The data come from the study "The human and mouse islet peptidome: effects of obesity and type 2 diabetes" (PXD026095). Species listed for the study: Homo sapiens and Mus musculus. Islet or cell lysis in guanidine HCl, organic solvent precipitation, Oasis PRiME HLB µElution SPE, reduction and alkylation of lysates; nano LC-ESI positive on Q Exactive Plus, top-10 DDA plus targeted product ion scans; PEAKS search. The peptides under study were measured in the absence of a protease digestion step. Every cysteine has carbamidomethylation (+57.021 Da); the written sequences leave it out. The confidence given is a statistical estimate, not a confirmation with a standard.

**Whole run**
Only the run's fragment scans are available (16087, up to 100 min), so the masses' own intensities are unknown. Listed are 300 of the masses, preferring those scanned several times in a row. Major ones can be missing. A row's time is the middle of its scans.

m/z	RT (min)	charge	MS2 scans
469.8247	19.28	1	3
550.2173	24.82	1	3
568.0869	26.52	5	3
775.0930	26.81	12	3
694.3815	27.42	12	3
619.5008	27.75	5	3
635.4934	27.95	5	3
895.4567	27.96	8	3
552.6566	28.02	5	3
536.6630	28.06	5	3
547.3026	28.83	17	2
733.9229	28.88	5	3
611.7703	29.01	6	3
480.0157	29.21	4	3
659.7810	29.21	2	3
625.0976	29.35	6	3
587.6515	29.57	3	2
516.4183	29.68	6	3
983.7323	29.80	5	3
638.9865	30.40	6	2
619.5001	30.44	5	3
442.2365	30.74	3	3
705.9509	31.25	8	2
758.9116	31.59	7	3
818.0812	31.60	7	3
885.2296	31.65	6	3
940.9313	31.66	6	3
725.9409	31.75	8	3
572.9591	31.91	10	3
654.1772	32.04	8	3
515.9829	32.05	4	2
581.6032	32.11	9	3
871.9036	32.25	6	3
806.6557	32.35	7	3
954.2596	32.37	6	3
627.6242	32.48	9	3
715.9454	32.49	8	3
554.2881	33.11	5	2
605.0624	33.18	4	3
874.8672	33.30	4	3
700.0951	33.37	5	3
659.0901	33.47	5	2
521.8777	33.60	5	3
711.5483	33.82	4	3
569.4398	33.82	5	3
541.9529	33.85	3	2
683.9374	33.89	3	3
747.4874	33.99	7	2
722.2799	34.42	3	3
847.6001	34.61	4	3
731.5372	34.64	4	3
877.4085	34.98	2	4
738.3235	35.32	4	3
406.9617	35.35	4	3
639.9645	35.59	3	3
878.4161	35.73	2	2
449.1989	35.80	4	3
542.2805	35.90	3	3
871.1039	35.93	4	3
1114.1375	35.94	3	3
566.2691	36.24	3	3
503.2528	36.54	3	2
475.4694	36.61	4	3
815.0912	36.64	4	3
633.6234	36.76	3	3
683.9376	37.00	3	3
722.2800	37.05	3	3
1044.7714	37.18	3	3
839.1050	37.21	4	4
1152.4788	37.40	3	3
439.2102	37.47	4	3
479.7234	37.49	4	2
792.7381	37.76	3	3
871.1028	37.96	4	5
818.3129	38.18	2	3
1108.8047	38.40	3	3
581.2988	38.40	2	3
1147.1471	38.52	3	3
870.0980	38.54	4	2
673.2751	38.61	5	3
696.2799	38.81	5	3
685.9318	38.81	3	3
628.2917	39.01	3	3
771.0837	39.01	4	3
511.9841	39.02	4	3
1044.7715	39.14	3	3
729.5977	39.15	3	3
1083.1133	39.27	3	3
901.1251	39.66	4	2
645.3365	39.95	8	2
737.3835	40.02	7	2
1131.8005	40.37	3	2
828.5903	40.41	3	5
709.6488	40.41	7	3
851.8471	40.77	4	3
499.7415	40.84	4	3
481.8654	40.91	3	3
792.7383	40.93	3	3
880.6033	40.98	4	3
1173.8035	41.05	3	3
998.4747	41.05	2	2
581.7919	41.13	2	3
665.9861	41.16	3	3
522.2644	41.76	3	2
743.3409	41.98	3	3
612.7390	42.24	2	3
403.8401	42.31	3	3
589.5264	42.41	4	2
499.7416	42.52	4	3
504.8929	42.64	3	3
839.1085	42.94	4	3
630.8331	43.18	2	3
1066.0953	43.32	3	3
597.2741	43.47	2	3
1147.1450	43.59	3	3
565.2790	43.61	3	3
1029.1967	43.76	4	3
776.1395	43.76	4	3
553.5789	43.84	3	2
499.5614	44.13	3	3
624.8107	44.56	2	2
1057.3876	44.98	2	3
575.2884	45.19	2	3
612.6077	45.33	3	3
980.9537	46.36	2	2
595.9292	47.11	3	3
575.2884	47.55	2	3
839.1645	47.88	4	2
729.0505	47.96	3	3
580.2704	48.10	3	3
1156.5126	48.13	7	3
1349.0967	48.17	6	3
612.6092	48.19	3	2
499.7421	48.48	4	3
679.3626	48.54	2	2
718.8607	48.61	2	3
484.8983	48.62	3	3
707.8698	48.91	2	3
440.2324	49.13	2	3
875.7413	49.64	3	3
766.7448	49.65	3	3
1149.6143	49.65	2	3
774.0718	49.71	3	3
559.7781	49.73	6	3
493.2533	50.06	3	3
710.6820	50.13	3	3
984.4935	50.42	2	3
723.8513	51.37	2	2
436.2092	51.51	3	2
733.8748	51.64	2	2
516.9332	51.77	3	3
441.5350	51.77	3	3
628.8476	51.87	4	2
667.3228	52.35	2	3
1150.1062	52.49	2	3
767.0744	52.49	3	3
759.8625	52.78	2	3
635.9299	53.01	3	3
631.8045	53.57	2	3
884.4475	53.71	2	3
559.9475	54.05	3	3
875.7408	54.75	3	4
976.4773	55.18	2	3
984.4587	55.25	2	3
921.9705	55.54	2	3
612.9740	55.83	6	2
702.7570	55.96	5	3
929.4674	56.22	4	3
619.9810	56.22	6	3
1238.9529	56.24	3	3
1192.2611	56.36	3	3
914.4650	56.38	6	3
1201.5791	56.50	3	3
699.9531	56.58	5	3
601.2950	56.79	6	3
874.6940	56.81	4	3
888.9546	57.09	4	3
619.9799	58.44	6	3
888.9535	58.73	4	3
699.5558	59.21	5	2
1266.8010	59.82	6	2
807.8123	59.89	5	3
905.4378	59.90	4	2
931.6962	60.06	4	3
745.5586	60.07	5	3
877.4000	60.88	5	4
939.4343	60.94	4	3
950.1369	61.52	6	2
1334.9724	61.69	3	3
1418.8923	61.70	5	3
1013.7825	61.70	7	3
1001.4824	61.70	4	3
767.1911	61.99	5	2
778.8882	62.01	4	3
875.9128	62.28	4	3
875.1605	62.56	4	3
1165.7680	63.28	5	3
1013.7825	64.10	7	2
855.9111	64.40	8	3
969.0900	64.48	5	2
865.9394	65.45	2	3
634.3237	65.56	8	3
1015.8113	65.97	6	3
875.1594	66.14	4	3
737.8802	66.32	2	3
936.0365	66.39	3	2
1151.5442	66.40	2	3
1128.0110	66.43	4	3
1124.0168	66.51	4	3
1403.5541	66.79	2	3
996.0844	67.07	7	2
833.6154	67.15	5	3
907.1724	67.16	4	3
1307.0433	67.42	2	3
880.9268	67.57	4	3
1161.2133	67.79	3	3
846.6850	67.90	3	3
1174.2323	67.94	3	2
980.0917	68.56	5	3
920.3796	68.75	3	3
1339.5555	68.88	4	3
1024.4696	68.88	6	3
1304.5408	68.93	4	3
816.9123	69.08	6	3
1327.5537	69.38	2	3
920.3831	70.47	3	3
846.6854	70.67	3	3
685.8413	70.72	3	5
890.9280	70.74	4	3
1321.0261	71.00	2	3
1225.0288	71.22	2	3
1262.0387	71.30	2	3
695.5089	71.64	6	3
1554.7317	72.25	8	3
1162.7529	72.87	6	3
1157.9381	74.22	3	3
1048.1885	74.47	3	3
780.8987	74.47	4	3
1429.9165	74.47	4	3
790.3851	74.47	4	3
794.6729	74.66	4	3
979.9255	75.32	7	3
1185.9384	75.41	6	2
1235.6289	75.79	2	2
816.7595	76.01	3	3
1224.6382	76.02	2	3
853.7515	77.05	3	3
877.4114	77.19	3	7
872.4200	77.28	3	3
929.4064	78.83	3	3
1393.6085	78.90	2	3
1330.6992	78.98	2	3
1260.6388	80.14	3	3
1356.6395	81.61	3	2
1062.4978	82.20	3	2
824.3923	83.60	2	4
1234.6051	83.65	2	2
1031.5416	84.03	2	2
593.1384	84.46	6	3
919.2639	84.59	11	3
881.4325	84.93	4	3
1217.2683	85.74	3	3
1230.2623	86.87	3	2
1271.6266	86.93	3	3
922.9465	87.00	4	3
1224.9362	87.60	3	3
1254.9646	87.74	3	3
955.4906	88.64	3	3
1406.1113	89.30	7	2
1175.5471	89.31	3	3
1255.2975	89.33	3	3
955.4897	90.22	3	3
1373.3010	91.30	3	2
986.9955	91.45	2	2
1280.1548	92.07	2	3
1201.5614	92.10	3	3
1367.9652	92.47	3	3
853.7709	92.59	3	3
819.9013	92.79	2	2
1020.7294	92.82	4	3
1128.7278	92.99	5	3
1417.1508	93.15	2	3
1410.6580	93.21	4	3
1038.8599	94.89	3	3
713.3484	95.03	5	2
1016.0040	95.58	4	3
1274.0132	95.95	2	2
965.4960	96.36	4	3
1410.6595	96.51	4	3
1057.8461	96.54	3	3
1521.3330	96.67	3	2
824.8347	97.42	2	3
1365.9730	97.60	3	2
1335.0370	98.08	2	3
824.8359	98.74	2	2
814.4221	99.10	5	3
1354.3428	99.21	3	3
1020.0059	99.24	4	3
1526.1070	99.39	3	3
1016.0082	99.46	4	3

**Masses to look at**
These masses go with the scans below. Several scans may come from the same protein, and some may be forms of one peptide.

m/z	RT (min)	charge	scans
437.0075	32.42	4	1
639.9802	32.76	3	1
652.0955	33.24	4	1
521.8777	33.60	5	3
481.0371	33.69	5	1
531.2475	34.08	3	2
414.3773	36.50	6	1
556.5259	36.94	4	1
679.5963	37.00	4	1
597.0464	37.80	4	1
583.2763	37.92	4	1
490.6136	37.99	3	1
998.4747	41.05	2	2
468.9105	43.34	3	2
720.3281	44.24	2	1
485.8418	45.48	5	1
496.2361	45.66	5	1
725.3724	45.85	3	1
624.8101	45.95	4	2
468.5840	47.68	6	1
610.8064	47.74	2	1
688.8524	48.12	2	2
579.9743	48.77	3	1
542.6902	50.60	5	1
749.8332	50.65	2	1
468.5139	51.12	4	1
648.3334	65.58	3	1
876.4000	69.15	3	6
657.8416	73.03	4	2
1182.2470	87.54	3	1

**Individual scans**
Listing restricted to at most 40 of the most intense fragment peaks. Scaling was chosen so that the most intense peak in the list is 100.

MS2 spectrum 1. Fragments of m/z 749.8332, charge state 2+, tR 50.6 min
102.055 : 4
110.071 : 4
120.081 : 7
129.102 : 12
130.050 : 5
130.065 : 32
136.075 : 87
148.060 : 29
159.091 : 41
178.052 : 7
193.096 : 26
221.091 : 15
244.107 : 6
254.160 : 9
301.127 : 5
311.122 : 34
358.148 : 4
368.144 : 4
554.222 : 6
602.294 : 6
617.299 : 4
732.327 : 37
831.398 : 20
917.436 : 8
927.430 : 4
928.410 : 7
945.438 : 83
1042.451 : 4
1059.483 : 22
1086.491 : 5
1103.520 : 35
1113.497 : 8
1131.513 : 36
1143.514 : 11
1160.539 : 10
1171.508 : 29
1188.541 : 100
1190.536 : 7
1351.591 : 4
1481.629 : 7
Peaks accounted for: imm(E) 102.055, imm(F) 120.081, y1-H2O 130.050, imm(Y) 136.075, y1 148.060, imm(W) 159.091, internal GY-CO 193.096, internal GY 221.091, internal WG 244.107, b2 254.160, internal NW 301.127, y2 311.122, internal NWG 358.148, y3 368.144, y4 554.222, b5 617.299, b6 732.327, b7 831.398, b8-H2O 927.430, b8-NH3 928.410, b8 945.438, a9 1103.520, b9-H2O 1113.497, b9 1131.513, a10 1160.539, b10-NH3 1171.508, b10 1188.541, b11 1351.591
Likeliest peptide: RPFSEDVNWGYE, 99%

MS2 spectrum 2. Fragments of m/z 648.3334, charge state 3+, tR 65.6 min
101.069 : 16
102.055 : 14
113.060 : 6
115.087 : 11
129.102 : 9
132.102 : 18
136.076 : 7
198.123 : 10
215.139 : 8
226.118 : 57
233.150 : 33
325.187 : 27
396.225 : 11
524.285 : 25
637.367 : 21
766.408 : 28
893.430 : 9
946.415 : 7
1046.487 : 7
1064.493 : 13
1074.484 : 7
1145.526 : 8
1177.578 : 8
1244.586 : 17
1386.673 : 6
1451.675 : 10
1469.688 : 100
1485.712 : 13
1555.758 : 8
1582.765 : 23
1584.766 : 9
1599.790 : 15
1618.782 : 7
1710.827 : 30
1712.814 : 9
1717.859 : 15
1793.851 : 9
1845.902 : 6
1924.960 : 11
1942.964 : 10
Peaks accounted for: none
Likeliest peptide: none found

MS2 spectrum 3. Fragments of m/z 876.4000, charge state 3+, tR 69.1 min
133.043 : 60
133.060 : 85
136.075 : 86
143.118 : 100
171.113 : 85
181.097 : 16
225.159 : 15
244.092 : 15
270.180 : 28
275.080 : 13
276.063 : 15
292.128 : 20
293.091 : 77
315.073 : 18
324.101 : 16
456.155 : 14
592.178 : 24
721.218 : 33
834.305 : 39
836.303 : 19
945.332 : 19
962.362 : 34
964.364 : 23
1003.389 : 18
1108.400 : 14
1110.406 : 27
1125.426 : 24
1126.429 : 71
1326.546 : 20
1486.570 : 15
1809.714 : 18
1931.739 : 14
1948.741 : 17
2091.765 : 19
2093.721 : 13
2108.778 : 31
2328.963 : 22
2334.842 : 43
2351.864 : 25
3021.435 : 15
Peaks accounted for: none
Likeliest peptide: no reliable match

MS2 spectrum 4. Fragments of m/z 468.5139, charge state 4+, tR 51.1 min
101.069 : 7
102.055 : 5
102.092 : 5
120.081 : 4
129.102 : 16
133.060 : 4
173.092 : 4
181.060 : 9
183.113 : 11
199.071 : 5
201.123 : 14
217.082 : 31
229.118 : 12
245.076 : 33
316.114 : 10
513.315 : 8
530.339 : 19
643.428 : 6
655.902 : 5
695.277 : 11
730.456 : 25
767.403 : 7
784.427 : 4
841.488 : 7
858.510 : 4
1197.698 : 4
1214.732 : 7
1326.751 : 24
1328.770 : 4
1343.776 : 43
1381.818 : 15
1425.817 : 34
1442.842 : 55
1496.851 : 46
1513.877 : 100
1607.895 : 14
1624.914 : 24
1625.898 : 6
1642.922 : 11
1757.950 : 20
Peaks accounted for: imm(Q) 101.069, imm(E) 102.055, y1 133.060, a2 201.123, internal DE-CO 217.082, b2 229.118, internal DE 245.076, internal DEA 316.114, y4-NH3 513.315, y4 530.339, y5 643.428, y6 730.456, y7-NH3 841.488, y7 858.510, y10-NH3 1197.698, y10 1214.732, y11-NH3 1326.751, y11 1343.776, y12-NH3 1425.817, y12 1442.842, y13-NH3 1496.851, y13 1513.877, y14-H2O 1624.914, y14-NH3 1625.898, y14 1642.922, y15 1757.950
Likeliest peptide: LDEAVERSLQSILRKN, 99%

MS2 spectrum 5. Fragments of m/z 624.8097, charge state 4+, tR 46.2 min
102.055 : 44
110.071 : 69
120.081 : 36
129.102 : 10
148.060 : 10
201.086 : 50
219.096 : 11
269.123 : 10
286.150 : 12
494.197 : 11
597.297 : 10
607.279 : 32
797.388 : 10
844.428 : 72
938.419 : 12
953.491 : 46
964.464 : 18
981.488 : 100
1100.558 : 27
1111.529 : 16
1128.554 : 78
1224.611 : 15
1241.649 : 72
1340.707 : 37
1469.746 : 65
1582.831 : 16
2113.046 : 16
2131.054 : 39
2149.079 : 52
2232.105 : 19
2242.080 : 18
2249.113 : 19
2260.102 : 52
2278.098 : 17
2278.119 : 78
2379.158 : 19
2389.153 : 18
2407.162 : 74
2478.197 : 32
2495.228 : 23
Peaks accounted for: a1 102.055, imm(H) 110.071, imm(F) 120.081, y2-H2O 201.086, y2 219.096, b2-NH3 269.123, b2 286.150, b7 844.428, a8 953.491, b8-NH3 964.464, b8 981.488, a9 1100.558, b9-NH3 1111.529, b9 1128.554, b10-NH3 1224.611, b10 1241.649, b11 1340.707, b12 1469.746, b13 1582.831, b18-H2O 2131.054, b18 2149.079, b19-H2O 2260.102, b19 2278.119, a20 2379.158, b20-H2O 2389.153, b20 2407.162
Likeliest peptide: ERPVFTNHFLVELHKDGEEEA, 98%

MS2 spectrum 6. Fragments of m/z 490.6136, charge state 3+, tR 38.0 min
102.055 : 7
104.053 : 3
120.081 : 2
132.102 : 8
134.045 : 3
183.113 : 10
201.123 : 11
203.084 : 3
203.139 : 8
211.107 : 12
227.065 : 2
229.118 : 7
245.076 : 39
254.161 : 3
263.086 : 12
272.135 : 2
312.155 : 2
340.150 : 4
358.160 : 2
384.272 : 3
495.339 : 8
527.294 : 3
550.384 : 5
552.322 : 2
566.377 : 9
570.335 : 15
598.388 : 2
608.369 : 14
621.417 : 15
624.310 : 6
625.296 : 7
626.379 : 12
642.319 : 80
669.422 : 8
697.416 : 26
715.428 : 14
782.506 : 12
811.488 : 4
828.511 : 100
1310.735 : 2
Peaks accounted for: imm(E) 102.055, imm(M) 104.053, y1 132.102, internal MA 203.084, y2 203.139, internal PR 254.161, internal RD 272.135, internal PRIK 495.339, b4 527.294, b5-H2O 624.310, b5-NH3 625.296, internal PRIKM 626.379, b5 642.319, internal PRIKMA 697.416, y7-NH3 811.488, y7 828.511
Likeliest peptide: QLERDPRIKMAL, 90%

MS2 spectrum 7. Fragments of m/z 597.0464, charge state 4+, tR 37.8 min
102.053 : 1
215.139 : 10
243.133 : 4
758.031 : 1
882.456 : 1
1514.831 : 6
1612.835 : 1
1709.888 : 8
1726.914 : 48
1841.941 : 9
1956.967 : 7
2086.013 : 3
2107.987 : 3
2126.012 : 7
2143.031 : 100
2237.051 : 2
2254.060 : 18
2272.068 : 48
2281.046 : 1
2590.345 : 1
Peaks accounted for: imm(E) 102.053, a2 215.139, b2 243.133, y19^3 758.031, y7-NH3 882.456, y12 1514.831, y13-NH3 1612.835, y14-NH3 1709.888, y14 1726.914, y15 1841.941, y16 1956.967, y17 2086.013, y18-NH3 2126.012, y18 2143.031, y19-H2O 2254.060, y19 2272.068
Likeliest peptide: LEGEDDPDRSMKLSFRTRAY-[Amidated], 90%

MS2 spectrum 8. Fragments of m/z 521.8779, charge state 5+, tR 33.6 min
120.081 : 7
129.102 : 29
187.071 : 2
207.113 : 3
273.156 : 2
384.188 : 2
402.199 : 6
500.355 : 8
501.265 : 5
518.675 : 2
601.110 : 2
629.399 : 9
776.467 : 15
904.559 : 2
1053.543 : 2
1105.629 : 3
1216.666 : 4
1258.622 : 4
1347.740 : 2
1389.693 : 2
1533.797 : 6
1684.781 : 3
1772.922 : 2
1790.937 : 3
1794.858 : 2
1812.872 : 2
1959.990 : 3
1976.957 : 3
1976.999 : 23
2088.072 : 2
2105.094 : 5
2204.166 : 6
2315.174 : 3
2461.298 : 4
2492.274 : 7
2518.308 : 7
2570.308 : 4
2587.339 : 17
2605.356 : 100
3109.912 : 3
Peaks accounted for: imm(F) 120.081, internal GE 187.071, b3 273.156, b4-H2O 384.188, b4 402.199, y4 500.355, b5 501.265, y5 629.399, y6 776.467, y7 904.559, y9 1105.629, y10-NH3 1216.666, b12 1258.622, y11 1347.740, y13 1533.797, b16-NH3 1684.781, y15-H2O 1772.922, y15 1790.937, b17-NH3 1812.872, y17-NH3 1959.990, b18 1976.957, y17 1976.999, y18-NH3 2088.072, y18 2105.094, y19 2204.166, y20-H2O 2315.174, y21 2461.298, y22 2518.308, prec 2605.356
Likeliest peptide: SGKEVKGEEKGENQNSKFEVRLL, 99%

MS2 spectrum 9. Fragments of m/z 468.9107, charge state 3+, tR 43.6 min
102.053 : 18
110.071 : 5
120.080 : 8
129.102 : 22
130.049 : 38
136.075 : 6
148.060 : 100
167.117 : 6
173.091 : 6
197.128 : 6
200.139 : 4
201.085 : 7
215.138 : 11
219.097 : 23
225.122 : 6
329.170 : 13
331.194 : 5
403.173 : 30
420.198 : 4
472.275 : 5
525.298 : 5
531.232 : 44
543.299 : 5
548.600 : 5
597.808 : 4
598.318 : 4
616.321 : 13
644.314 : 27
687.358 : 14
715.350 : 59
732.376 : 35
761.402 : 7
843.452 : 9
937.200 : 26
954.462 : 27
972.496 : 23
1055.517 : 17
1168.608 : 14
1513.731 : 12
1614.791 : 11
Peaks accounted for: y1-H2O 130.049, y1 148.060, internal TA 173.091, internal LT-H2O 197.128, internal AK 200.139, y2-H2O 201.085, internal LT 215.138, y2 219.097, b3 403.173, internal KELT 472.275, b4 531.232, b9^2 543.299, a5 616.321, b5 644.314, a6 687.358, b6 715.350, y7 761.402, b7 843.452, b8 972.496, b10-H2O 1168.608
Likeliest peptide: RMDQLAKELTAE, 99%

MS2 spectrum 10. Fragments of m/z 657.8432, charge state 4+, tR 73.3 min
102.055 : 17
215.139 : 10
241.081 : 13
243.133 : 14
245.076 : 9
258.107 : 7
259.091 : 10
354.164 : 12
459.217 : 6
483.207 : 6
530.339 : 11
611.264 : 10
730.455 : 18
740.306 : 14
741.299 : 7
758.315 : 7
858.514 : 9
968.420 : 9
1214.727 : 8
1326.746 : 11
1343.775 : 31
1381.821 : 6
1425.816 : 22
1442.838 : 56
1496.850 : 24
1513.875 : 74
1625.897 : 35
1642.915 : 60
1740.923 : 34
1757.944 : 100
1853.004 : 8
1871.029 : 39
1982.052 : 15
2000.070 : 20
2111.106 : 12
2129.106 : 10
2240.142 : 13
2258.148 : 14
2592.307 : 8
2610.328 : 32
Relative to scan 4, the neutral mass is about 757.32 Da heavier. Shared peaks include scan 4's y6, y7, y10, y11, y12, y13, y14 and y15.
Peaks accounted for: imm(E) 102.055, internal EL-CO 215.139, b2-NH3 241.081, internal EL 243.133, internal DE 245.076, b2 258.107, internal EE 259.091, b3-NH3 354.164, b4-NH3 483.207, y4 530.339, b5-H2O 611.264, y6 730.455, b6-H2O 740.306, b6 758.315, y7 858.514, b8-H2O 968.420, y10 1214.727, y11-NH3 1326.746, y11 1343.775, y12-NH3 1425.816, y12 1442.838, y13-NH3 1496.850, y13 1513.875, y14-NH3 1625.897, y14 1642.915, y15-NH3 1740.923, y15 1757.944, y16-H2O 1853.004, y16 1871.029, y17-H2O 1982.052, y17 2000.070, y18-H2O 2111.106, y18 2129.106, y19-H2O 2240.142, y19 2258.148
Likeliest peptide: QELEEELDEAVERSLQSILRKN, 99%

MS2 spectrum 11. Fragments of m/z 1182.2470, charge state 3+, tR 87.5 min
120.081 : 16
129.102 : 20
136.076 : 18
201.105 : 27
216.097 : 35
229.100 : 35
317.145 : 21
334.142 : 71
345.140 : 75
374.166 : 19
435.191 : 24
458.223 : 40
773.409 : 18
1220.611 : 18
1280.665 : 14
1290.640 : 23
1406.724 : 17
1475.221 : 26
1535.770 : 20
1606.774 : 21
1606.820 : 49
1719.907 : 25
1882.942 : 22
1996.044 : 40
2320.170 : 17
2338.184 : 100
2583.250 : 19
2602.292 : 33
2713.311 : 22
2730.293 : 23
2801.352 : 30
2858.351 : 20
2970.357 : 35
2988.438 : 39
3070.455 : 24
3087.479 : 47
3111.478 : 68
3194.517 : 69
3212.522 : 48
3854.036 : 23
Peaks accounted for: none
Likeliest peptide: unidentified

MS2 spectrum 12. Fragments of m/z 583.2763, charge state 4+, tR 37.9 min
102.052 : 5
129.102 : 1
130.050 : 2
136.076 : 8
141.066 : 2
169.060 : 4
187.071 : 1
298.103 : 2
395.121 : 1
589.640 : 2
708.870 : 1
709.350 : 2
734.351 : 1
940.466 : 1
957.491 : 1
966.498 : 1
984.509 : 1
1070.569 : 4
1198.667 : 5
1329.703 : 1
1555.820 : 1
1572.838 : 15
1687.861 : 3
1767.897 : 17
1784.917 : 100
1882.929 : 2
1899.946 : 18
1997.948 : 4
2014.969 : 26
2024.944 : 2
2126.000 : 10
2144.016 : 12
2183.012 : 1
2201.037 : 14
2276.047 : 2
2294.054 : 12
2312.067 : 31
Peaks accounted for: imm(Y) 136.076, b2-H2O 169.060, b2 187.071, b3-H2O 298.103, y12^2 708.870, y19^3 734.351, y8-NH3 940.466, y8 957.491, y9 1070.569, y10 1198.667, y11 1329.703, y13-NH3 1555.820, y13 1572.838, y14 1687.861, y15-NH3 1767.897, y15 1784.917, y16-NH3 1882.929, y16 1899.946, y17-NH3 1997.948, y17 2014.969, y18-H2O 2126.000, y18 2144.016, y19-H2O 2183.012, y19 2201.037
Likeliest peptide: EGEDDPDRSMKLSFRTRAYG, 99%

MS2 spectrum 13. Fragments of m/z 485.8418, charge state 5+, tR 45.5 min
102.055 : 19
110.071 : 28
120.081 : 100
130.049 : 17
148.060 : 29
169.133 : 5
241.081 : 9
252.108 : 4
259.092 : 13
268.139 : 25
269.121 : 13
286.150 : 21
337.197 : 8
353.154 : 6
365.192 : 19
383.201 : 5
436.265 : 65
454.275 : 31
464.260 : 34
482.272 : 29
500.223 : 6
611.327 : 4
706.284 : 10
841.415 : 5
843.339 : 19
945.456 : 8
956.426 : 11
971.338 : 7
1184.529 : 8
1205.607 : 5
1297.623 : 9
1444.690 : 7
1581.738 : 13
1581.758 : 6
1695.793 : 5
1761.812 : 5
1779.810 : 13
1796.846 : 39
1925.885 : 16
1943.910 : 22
Peaks accounted for: a1 102.055, imm(H) 110.071, imm(F) 120.081, y1-H2O 130.049, y1 148.060, internal NH 252.108, y2-H2O 259.092, b2-H2O 268.139, b2-NH3 269.121, b2 286.150, internal TNH 353.154, b3-H2O 365.192, b3 383.201, a4 454.275, b4-H2O 464.260, b4 482.272, internal FTNH 500.223, b5-H2O 611.327, y6 706.284, y7 843.339, y8 956.426, y10 1184.529, y11 1297.623, y12 1444.690, y13 1581.758, y14 1695.793, y15-NH3 1779.810, y15 1796.846, y16-H2O 1925.885, y16 1943.910
Likeliest peptide: ERPVFTNHFLVELHKDGEEE, 99%

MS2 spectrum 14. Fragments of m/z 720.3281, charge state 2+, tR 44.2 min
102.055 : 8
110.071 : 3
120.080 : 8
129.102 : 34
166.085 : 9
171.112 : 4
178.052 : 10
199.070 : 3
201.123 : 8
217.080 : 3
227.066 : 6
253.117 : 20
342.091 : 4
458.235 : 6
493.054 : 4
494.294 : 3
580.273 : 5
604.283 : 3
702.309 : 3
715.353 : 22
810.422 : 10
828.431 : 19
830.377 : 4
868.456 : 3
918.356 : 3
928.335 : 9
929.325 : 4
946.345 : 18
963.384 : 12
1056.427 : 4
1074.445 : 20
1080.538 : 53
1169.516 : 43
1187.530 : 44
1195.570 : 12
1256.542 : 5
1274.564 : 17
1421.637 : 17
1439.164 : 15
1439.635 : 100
Peaks accounted for: a1 102.055, imm(F) 120.080, y1 166.085, internal LS 201.123, a2 217.080, b2-H2O 227.066, y2 253.117, b3-H2O 342.091, y4 494.294, internal PDRSMK 715.353, a8 918.356, b8-H2O 928.335, b8-NH3 929.325, b8 946.345, b9-H2O 1056.427, b9 1074.445, y9 1080.538, b10-H2O 1169.516, b10 1187.530, y10 1195.570, b11-H2O 1256.542, b11 1274.564, prec 1439.635
Likeliest peptide: EDDPDRSMKLSF, 99%

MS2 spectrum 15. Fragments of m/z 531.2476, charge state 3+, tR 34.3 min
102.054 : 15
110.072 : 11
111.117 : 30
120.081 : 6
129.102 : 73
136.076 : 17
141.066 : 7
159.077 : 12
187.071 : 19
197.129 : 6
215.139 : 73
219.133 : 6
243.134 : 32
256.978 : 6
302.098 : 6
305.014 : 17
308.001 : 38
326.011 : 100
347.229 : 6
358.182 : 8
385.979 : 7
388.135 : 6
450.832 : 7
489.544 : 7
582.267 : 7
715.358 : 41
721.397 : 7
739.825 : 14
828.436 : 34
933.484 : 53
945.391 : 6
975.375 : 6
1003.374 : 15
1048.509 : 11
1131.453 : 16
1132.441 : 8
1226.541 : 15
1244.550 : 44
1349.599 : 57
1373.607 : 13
Compared with scan 7, the neutral mass is about 793.44 Da lighter. Shared peaks include scan 7's b2. Shifted by that mass: scan 7's y12 to 721.397 (y6 here), y14 to 933.484 (y8 here), y15 to 1048.509 (y9 here), y18 to 1349.599 (y12 here).
Peaks accounted for: imm(E) 102.054, a2 215.139, y2 219.133, b2 243.134, internal GED 302.098, y3 347.229, y10^2 582.267, internal PDRSMK 715.358, y6 721.397, y13^2 739.825, y8 933.484, y9 1048.509, y12 1349.599, b12 1373.607
Likeliest peptide: LEGEDDPDRSMKLS, 99%

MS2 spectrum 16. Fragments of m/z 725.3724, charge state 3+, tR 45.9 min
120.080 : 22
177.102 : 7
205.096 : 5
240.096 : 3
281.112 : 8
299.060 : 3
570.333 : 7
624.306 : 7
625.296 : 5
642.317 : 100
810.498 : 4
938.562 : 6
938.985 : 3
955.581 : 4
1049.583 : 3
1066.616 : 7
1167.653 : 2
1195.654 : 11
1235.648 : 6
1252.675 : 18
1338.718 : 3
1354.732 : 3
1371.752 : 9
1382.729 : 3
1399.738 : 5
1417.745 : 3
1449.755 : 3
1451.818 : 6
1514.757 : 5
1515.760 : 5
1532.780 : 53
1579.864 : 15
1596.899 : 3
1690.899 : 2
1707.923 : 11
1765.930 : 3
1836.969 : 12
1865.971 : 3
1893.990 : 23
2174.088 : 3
Peaks accounted for: imm(F) 120.080, internal GF-CO 177.102, internal GF 205.096, y2 281.112, b5-H2O 624.306, b5-NH3 625.296, b5 642.317, b16-NH3^2 938.985, b11 1338.718, b12 1451.818, y13-H2O 1514.757, y13-NH3 1515.760, y13 1532.780, b13 1579.864, b14-NH3 1690.899, b14 1707.923, b15 1836.969, b16 1893.990, prec 2174.088
Likeliest peptide: QLERDPRIKMALQQEGFD, 90%

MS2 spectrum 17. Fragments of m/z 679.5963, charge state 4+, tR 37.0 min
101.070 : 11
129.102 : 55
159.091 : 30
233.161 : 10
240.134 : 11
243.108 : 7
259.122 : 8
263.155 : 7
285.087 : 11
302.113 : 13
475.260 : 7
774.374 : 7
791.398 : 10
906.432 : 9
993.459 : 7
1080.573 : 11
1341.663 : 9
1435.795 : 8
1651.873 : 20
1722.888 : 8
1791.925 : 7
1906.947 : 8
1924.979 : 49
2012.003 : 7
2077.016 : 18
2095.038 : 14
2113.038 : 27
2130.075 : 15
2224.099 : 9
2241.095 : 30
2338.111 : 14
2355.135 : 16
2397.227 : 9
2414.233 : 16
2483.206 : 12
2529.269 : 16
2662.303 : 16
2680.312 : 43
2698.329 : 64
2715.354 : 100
Peaks accounted for: imm(Q) 101.070, imm(W) 159.091, y2 233.161, internal QN 243.108, b2 302.113, y4 475.260, y7-NH3 774.374, y7 791.398, y8 906.432, y9 993.459, b8 1080.573, b12 1435.795, b14 1651.873, b15 1722.888, b16-H2O 1791.925, b17-H2O 1906.947, b17 1924.979, b18 2012.003, b19-H2O 2095.038, b19 2113.038, b20-NH3 2224.099, b20 2241.095, b21-NH3 2338.111, b21 2355.135, y22-NH3 2397.227, y22 2414.233, b22 2483.206, y23 2529.269, prec 2715.354
Likeliest peptide: WDMKLRHLGLGKTDASDSTQNQKS-[Amidated], 99%

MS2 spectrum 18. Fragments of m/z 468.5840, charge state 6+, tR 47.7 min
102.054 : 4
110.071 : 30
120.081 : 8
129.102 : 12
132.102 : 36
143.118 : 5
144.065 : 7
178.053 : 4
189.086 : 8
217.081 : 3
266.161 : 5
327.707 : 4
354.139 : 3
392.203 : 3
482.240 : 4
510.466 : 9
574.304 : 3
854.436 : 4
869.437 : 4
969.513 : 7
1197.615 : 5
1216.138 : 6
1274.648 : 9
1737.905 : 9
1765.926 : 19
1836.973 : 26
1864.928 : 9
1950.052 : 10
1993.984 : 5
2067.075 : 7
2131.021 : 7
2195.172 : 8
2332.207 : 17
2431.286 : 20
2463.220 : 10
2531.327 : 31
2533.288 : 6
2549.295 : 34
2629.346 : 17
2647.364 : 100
Peaks accounted for: imm(E) 102.054, imm(H) 110.071, imm(F) 120.081, y1 132.102, a2 189.086, b2 217.081, b3 354.139, b4 482.240, b16 1864.928, b17 1993.984, b18 2131.021, b21 2463.220
Likeliest peptide: DTHKSEIAHRFKDLGEEHFKGLVL, 90%

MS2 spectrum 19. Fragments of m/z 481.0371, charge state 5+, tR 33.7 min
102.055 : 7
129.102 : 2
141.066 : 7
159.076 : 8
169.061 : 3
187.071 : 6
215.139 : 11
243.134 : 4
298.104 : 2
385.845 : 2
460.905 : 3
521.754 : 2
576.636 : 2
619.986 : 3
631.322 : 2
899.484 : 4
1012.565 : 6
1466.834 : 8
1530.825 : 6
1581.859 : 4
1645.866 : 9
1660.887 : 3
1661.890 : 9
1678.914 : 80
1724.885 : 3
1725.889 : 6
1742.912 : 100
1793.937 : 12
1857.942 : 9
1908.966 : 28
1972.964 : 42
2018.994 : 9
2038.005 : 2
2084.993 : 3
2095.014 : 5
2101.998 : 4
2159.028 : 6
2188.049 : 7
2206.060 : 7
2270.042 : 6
Against scan 7, this peptide measures about 15.99 Da heavier. Recurring here: that scan's b2. Shifted by that mass: scan 7's y12 to 1530.825, y14 to 1742.912, y15 to 1857.942, y16 to 1972.964, y17 to 2101.998.
Peaks accounted for: imm(E) 102.055, internal EG-CO 159.076, internal EG-H2O 169.061, internal EG 187.071, a2 215.139, b2 243.134, y15^3 619.986, y7 899.484, y8 1012.565, y12-CH4SO 1466.834, y12 1530.825, y13-CH4SO 1581.859, y13 1645.866, y14-CH4SO 1678.914, y14-H2O 1724.885, y14-NH3 1725.889, y14 1742.912, y15-CH4SO 1793.937, y15 1857.942, y16-CH4SO 1908.966, y16 1972.964, y17-CH4SO 2038.005, y17-NH3 2084.993, y17 2101.998, y18 2159.028, y19-H2O 2270.042
Likeliest peptide: LEGEDDPDRSM[Oxidation]KLSFRTRAY-[Amidated], 90%

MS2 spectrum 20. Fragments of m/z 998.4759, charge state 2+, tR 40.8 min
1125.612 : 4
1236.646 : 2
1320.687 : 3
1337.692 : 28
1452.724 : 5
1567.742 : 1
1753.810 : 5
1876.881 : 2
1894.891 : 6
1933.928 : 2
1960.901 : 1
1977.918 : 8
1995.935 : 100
Relative to scan 15, the neutral mass is about 404.22 Da heavier. Shifted by that mass: scan 15's y6 to 1125.612 (y9 here), y8 to 1337.692 (y11 here), y9 to 1452.724 (y12 here), y12 to 1753.810 (y15 here).
Peaks accounted for: y9 1125.612, y11 1337.692, y12 1452.724, y13 1567.742, y15 1753.810, b16 1876.881, prec 1995.935
Likeliest peptide: LEGEDDPDRSMKLSFRT, 90%

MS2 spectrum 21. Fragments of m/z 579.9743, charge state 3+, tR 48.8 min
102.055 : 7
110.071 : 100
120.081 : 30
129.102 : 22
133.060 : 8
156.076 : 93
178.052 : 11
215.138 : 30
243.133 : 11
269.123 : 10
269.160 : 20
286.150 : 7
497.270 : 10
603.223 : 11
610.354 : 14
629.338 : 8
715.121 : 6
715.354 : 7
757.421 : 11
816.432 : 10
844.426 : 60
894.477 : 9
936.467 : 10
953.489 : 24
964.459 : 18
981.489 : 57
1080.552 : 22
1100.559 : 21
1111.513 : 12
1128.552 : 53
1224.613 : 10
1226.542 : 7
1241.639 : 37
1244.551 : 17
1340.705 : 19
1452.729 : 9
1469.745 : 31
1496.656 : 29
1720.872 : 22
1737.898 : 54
Against scan 13, this peptide measures about 687.27 Da lighter. Shared peaks include that scan's b2. Shifted by that mass: that scan's y8 to 269.160 (y2 here), y11 to 610.354 (y5 here), y12 to 757.421 (y6 here), y13 to 894.477 (y7 here).
Peaks accounted for: a1 102.055, imm(H) 110.071, imm(F) 120.081, y1 156.076, internal EL-CO 215.138, internal EL 243.133, b2-NH3 269.123, y2 269.160, b2 286.150, y4 497.270, y5 610.354, b5 629.338, y6 757.421, a7 816.432, b7 844.426, y7 894.477, a8 953.489, b8-NH3 964.459, b8 981.489, a9 1100.559, b9 1128.552, b10-NH3 1224.613, b10 1241.639, b11 1340.705, b12-NH3 1452.729, b12 1469.745, prec 1737.898
Likeliest peptide: ERPVFTNHFLVELH, 98%

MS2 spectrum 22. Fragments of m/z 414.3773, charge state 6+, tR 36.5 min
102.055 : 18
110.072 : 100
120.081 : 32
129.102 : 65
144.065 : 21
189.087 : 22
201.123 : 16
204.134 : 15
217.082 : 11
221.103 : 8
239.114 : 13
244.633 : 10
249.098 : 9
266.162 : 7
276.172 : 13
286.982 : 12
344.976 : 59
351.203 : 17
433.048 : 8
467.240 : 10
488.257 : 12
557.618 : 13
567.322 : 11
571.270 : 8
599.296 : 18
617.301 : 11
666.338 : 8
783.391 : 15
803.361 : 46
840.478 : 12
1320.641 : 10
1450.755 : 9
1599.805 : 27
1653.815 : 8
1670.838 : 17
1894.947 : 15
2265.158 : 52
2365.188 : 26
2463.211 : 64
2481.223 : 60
Peaks accounted for: imm(E) 102.055, imm(H) 110.072, imm(F) 120.081, a2 189.087, y2 204.134, b2 217.082, internal TH-H2O 221.103, internal TH 239.114, y4^2 244.633, internal HK 266.162, internal FK 276.172, y3 351.203, y4 488.257, y14^3 557.618, y5-H2O 599.296, y5 617.301, b13^2 783.391, y7 803.361, b12 1450.755, y13 1599.805, y14-NH3 1653.815, y14 1670.838, y16-H2O 1894.947, y19 2265.158, prec 2481.223
Likeliest peptide: DTHKSEIAHRFKDLGEEHFKG, 99%

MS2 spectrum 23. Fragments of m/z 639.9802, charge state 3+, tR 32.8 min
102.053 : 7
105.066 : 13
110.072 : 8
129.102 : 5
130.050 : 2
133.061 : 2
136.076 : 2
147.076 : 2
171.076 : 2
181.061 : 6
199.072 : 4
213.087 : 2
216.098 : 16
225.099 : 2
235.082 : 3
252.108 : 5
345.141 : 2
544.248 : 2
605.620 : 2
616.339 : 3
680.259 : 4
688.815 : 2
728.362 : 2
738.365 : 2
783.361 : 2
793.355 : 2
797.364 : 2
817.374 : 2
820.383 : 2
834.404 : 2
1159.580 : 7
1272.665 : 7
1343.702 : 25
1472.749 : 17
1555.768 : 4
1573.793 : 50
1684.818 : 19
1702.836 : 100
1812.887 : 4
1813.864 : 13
Peaks accounted for: y1-NH3 130.050, y1 147.076, b2-NH3 199.072, b2 216.098, b3 345.141, y5 616.339, y13-NH3^2 728.362, y10 1159.580, y11 1272.665, y12 1343.702, y13 1472.749, y14 1573.793, y15-H2O 1684.818, y15 1702.836, y16-H2O 1812.887, y16-NH3 1813.864
Likeliest peptide: SQETEALGRSQDRLEAQ, 99%

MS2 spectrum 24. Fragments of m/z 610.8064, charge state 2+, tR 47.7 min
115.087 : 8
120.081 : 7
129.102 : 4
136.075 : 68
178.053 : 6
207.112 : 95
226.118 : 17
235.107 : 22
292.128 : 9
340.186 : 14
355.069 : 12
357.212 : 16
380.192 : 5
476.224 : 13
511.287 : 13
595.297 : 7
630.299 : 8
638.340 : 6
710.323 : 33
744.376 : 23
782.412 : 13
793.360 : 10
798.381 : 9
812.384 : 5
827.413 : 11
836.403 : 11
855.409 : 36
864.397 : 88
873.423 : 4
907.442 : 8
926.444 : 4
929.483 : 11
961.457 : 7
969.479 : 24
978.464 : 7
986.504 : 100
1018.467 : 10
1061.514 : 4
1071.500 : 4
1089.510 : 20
Peaks accounted for: imm(F) 120.081, imm(Y) 136.075, a2 207.112, internal PQ 226.118, b2 235.107, b3 292.128, y3-NH3 340.186, y3 357.212, internal PGPQ 380.192, internal GFRD 476.224, y5 511.287, b5 595.297, b6 710.323, y7 782.412, a8 836.403, b8 864.397, y8 929.483, b9 961.457, y9-NH3 969.479, y9 986.504, a10 1061.514, b10-H2O 1071.500, b10 1089.510
Likeliest peptide: AYGFRDPGPQL, 99%

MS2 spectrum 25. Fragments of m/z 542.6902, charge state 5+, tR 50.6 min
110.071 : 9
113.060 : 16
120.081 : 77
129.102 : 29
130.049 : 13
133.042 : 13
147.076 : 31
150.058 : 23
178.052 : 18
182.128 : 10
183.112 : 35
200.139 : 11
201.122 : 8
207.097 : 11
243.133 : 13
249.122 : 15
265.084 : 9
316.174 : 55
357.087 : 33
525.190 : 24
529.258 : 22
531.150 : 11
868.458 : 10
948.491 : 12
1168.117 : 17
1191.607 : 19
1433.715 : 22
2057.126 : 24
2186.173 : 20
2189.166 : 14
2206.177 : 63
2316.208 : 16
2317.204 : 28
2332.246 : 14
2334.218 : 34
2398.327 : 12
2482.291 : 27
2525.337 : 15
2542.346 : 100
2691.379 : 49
Peaks accounted for: imm(H) 110.071, imm(F) 120.081, y1 150.058, a2 200.139, internal LE 243.133, y2 265.084, y19^2 1168.117, b10-H2O 1191.607, b12-H2O 1433.715, b18-H2O 2186.173, y18-NH3 2189.166, y18 2206.177, y19-H2O 2317.204, b19 2332.246, y20 2482.291, b21-H2O 2542.346
Likeliest peptide: QVFEGQNRIHLEIKQLNRQLDM, 90%

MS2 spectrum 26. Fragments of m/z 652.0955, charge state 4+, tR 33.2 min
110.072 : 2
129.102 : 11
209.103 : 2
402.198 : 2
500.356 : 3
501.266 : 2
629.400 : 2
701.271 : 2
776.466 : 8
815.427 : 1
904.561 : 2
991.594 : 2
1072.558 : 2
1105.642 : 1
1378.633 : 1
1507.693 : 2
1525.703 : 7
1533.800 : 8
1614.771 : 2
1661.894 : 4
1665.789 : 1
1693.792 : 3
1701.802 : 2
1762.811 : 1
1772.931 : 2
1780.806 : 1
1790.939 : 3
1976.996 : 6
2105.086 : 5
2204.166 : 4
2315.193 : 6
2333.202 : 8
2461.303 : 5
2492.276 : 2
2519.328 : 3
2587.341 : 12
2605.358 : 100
Same neutral mass as scan 8, in a different charge state and at about the same time. Recurring here: that scan's y6, y7, y9, y13, y15, y18, y19 and y21.
Peaks accounted for: b4 402.198, y4 500.356, b5 501.266, y5 629.400, y6 776.466, b8 815.427, y7 904.561, y8 991.594, b10 1072.558, y9 1105.642, y13 1533.800, b15 1614.771, y14 1661.894, b16 1701.802, y15-H2O 1772.931, y15 1790.939, y18 2105.086, y19 2204.166, y20-H2O 2315.193, y20 2333.202, y21 2461.303, prec 2605.358
Likeliest peptide: SGKEVKGEEKGENQNSKFEVRLL, 99%

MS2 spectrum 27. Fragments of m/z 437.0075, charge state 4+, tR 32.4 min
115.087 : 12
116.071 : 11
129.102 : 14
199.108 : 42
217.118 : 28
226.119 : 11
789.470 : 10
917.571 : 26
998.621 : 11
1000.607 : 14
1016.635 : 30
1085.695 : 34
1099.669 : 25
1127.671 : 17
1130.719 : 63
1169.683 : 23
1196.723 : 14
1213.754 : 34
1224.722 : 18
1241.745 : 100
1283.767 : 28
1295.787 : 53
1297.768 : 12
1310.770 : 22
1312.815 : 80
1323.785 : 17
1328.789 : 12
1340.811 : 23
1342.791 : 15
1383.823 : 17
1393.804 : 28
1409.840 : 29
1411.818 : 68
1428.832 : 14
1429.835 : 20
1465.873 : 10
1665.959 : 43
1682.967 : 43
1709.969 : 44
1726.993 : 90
Peaks accounted for: y2-H2O 199.108, y2 217.118, b6 789.470, b7 917.571, b8-H2O 998.621, b8 1016.635, a10 1213.754, b10-NH3 1224.722, b10 1241.745, a11 1312.815, b11-NH3 1323.785, b11 1340.811, b12-H2O 1409.840
Likeliest peptide: IVRYTRKVPQVSTPT, 90%

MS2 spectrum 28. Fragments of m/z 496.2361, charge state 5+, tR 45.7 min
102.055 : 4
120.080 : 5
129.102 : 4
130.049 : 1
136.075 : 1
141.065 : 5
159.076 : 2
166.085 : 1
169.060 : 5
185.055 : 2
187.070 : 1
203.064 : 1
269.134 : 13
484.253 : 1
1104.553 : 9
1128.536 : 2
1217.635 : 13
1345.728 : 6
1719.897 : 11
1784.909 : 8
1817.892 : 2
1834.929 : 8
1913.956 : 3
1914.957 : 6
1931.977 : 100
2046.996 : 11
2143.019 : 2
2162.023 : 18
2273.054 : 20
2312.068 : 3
Against scan 12, the neutral mass is about 147.07 Da heavier. The peaks in common include that scan's b2. Moved by the same mass: that scan's y8 to 1104.553 (y9 here), y9 to 1217.635 (y10 here), y10 to 1345.728 (y11 here), y13 to 1719.897 (y14 here), y14 to 1834.929 (y15 here).
Peaks accounted for: a1 102.055, imm(F) 120.080, imm(Y) 136.075, a2 159.076, y1 166.085, b2-H2O 169.060, b2 187.070, y9 1104.553, y10 1217.635, y11 1345.728, y14 1719.897, y15-NH3 1817.892, y15 1834.929, y16-H2O 1913.956, y16-NH3 1914.957, y16 1931.977, y17 2046.996, y18 2162.023, y19-H2O 2273.054, b20 2312.068
Likeliest peptide: EGEDDPDRSMKLSFRTRAYGF, 99%

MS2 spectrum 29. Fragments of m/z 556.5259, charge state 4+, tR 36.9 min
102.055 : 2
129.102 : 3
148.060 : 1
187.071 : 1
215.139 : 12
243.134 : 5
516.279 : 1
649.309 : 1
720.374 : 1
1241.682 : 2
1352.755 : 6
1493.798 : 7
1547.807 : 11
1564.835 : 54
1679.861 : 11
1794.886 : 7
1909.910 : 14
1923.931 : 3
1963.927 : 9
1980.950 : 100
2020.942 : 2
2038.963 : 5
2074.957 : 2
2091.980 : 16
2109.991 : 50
Against scan 20, this peptide measures about 227.14 Da heavier. Shifted by that mass: that scan's y9 to 1352.755 (y11 here), y11 to 1564.835 (y13 here), y12 to 1679.861 (y14 here), y13 to 1794.886 (y15 here), y15 to 1980.950 (y17 here).
Peaks accounted for: imm(E) 102.055, internal EG 187.071, a2 215.139, b2 243.134, y6-NH3 720.374, y11 1352.755, y13-NH3 1547.807, y13 1564.835, y14 1679.861, y15 1794.886, y16 1923.931, y17-NH3 1963.927, y17 1980.950, y18-H2O 2091.980, y18 2109.991
Likeliest peptide: LEGEDDPDRSMKLSFRTRA, 90%

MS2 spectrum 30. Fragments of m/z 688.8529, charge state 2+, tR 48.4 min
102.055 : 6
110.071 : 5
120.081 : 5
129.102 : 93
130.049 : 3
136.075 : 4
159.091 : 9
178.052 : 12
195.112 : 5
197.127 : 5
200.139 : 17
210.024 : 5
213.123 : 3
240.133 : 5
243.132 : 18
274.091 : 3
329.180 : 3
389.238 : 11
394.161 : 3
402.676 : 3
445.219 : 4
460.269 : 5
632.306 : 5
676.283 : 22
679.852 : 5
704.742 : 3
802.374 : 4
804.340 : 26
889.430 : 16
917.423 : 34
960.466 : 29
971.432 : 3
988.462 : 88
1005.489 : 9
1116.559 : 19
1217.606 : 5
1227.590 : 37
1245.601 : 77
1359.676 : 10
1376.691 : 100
Peaks accounted for: imm(E) 102.055, imm(W) 159.091, internal AK 200.139, y2-H2O 243.132, internal AKE 329.180, y3 389.238, b6-NH3^2 394.161, b6^2 402.676, y4 460.269, b5 676.283, prec-H2O^2 679.852, b6 804.340, a7 889.430, b7 917.423, a8 960.466, b8-NH3 971.432, b8 988.462, b9 1116.559, a10 1217.606, b10-H2O 1227.590, b10 1245.601, prec 1376.691
Likeliest peptide: WSRMDQLAKEL, 98%

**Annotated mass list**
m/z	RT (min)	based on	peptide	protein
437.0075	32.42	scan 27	IVRYTRKVPQVSTPT	ALB of Bos taurus, a contaminant
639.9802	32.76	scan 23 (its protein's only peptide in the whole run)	SQETEALGRSQDRLEAQ	Nucb1 (rests on one peptide)
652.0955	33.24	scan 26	SGKEVKGEEKGENQNSKFEVRLL	Chgb
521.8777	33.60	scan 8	SGKEVKGEEKGENQNSKFEVRLL	Chgb
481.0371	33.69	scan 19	LEGEDDPDRSM[Oxidation]KLSFRTRAY-[Amidated]	Chga
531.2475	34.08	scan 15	LEGEDDPDRSMKLS	Chga
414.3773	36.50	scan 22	DTHKSEIAHRFKDLGEEHFKG	ALB of Bos taurus, a contaminant
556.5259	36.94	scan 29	LEGEDDPDRSMKLSFRTRA	Chga
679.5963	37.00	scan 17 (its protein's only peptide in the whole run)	WDMKLRHLGLGKTDASDSTQNQKS-[Amidated]	Frzb (rests on one peptide)
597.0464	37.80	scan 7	LEGEDDPDRSMKLSFRTRAY-[Amidated]	Chga
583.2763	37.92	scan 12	EGEDDPDRSMKLSFRTRAYG	Chga
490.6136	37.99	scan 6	QLERDPRIKMAL	Pcsk2
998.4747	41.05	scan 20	LEGEDDPDRSMKLSFRT	Chga
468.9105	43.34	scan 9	RMDQLAKELTAE	Chga
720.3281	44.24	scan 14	EDDPDRSMKLSF	Chga
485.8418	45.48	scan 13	ERPVFTNHFLVELHKDGEEE	Pcsk2
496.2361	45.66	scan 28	EGEDDPDRSMKLSFRTRAYGF	Chga
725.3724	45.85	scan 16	QLERDPRIKMALQQEGFD	Pcsk2
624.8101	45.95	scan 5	ERPVFTNHFLVELHKDGEEEA	Pcsk2
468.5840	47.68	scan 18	DTHKSEIAHRFKDLGEEHFKGLVL	ALB of Bos taurus, a contaminant
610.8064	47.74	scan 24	AYGFRDPGPQL	Chga
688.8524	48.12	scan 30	WSRMDQLAKEL	Chga
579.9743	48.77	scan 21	ERPVFTNHFLVELH	Pcsk2
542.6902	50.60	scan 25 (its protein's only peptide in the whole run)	QVFEGQNRIHLEIKQLNRQLDM	Lman1 (rests on one peptide)
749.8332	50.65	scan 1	RPFSEDVNWGYE	Chgb
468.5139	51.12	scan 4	LDEAVERSLQSILRKN	Pcsk2
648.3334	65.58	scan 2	unknown	-
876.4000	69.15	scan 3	unknown	-
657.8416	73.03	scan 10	QELEEELDEAVERSLQSILRKN	Pcsk2
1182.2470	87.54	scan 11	unknown	-

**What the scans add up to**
- Scans 1, 8 and 26: 2 peptides of Secretogranin-1 (Chgb, P16014, Mus musculus). These scans cover residues 64-86 and 574-585 of its 677 residues.
- Scans 4, 5, 6, 10, 13, 16 and 21: 7 peptides of Neuroendocrine convertase 2 (Pcsk2, P21661, Mus musculus). These scans cover residues 25-45, 87-104 and 616-637 of its 637 residues.
- Scans 7, 9, 12, 14, 15, 19, 20, 24, 28, 29 and 30: 10 peptides of Chromogranin-A (Chga, P26339, Mus musculus). These scans cover residues 358-371 and 374-402 of its 463 residues.
- Scans 18, 22 and 27: 3 peptides of Albumin (ALB, P02769, Bos taurus), a common contaminant. These scans cover residues 25-48 and 431-445 of its 607 residues.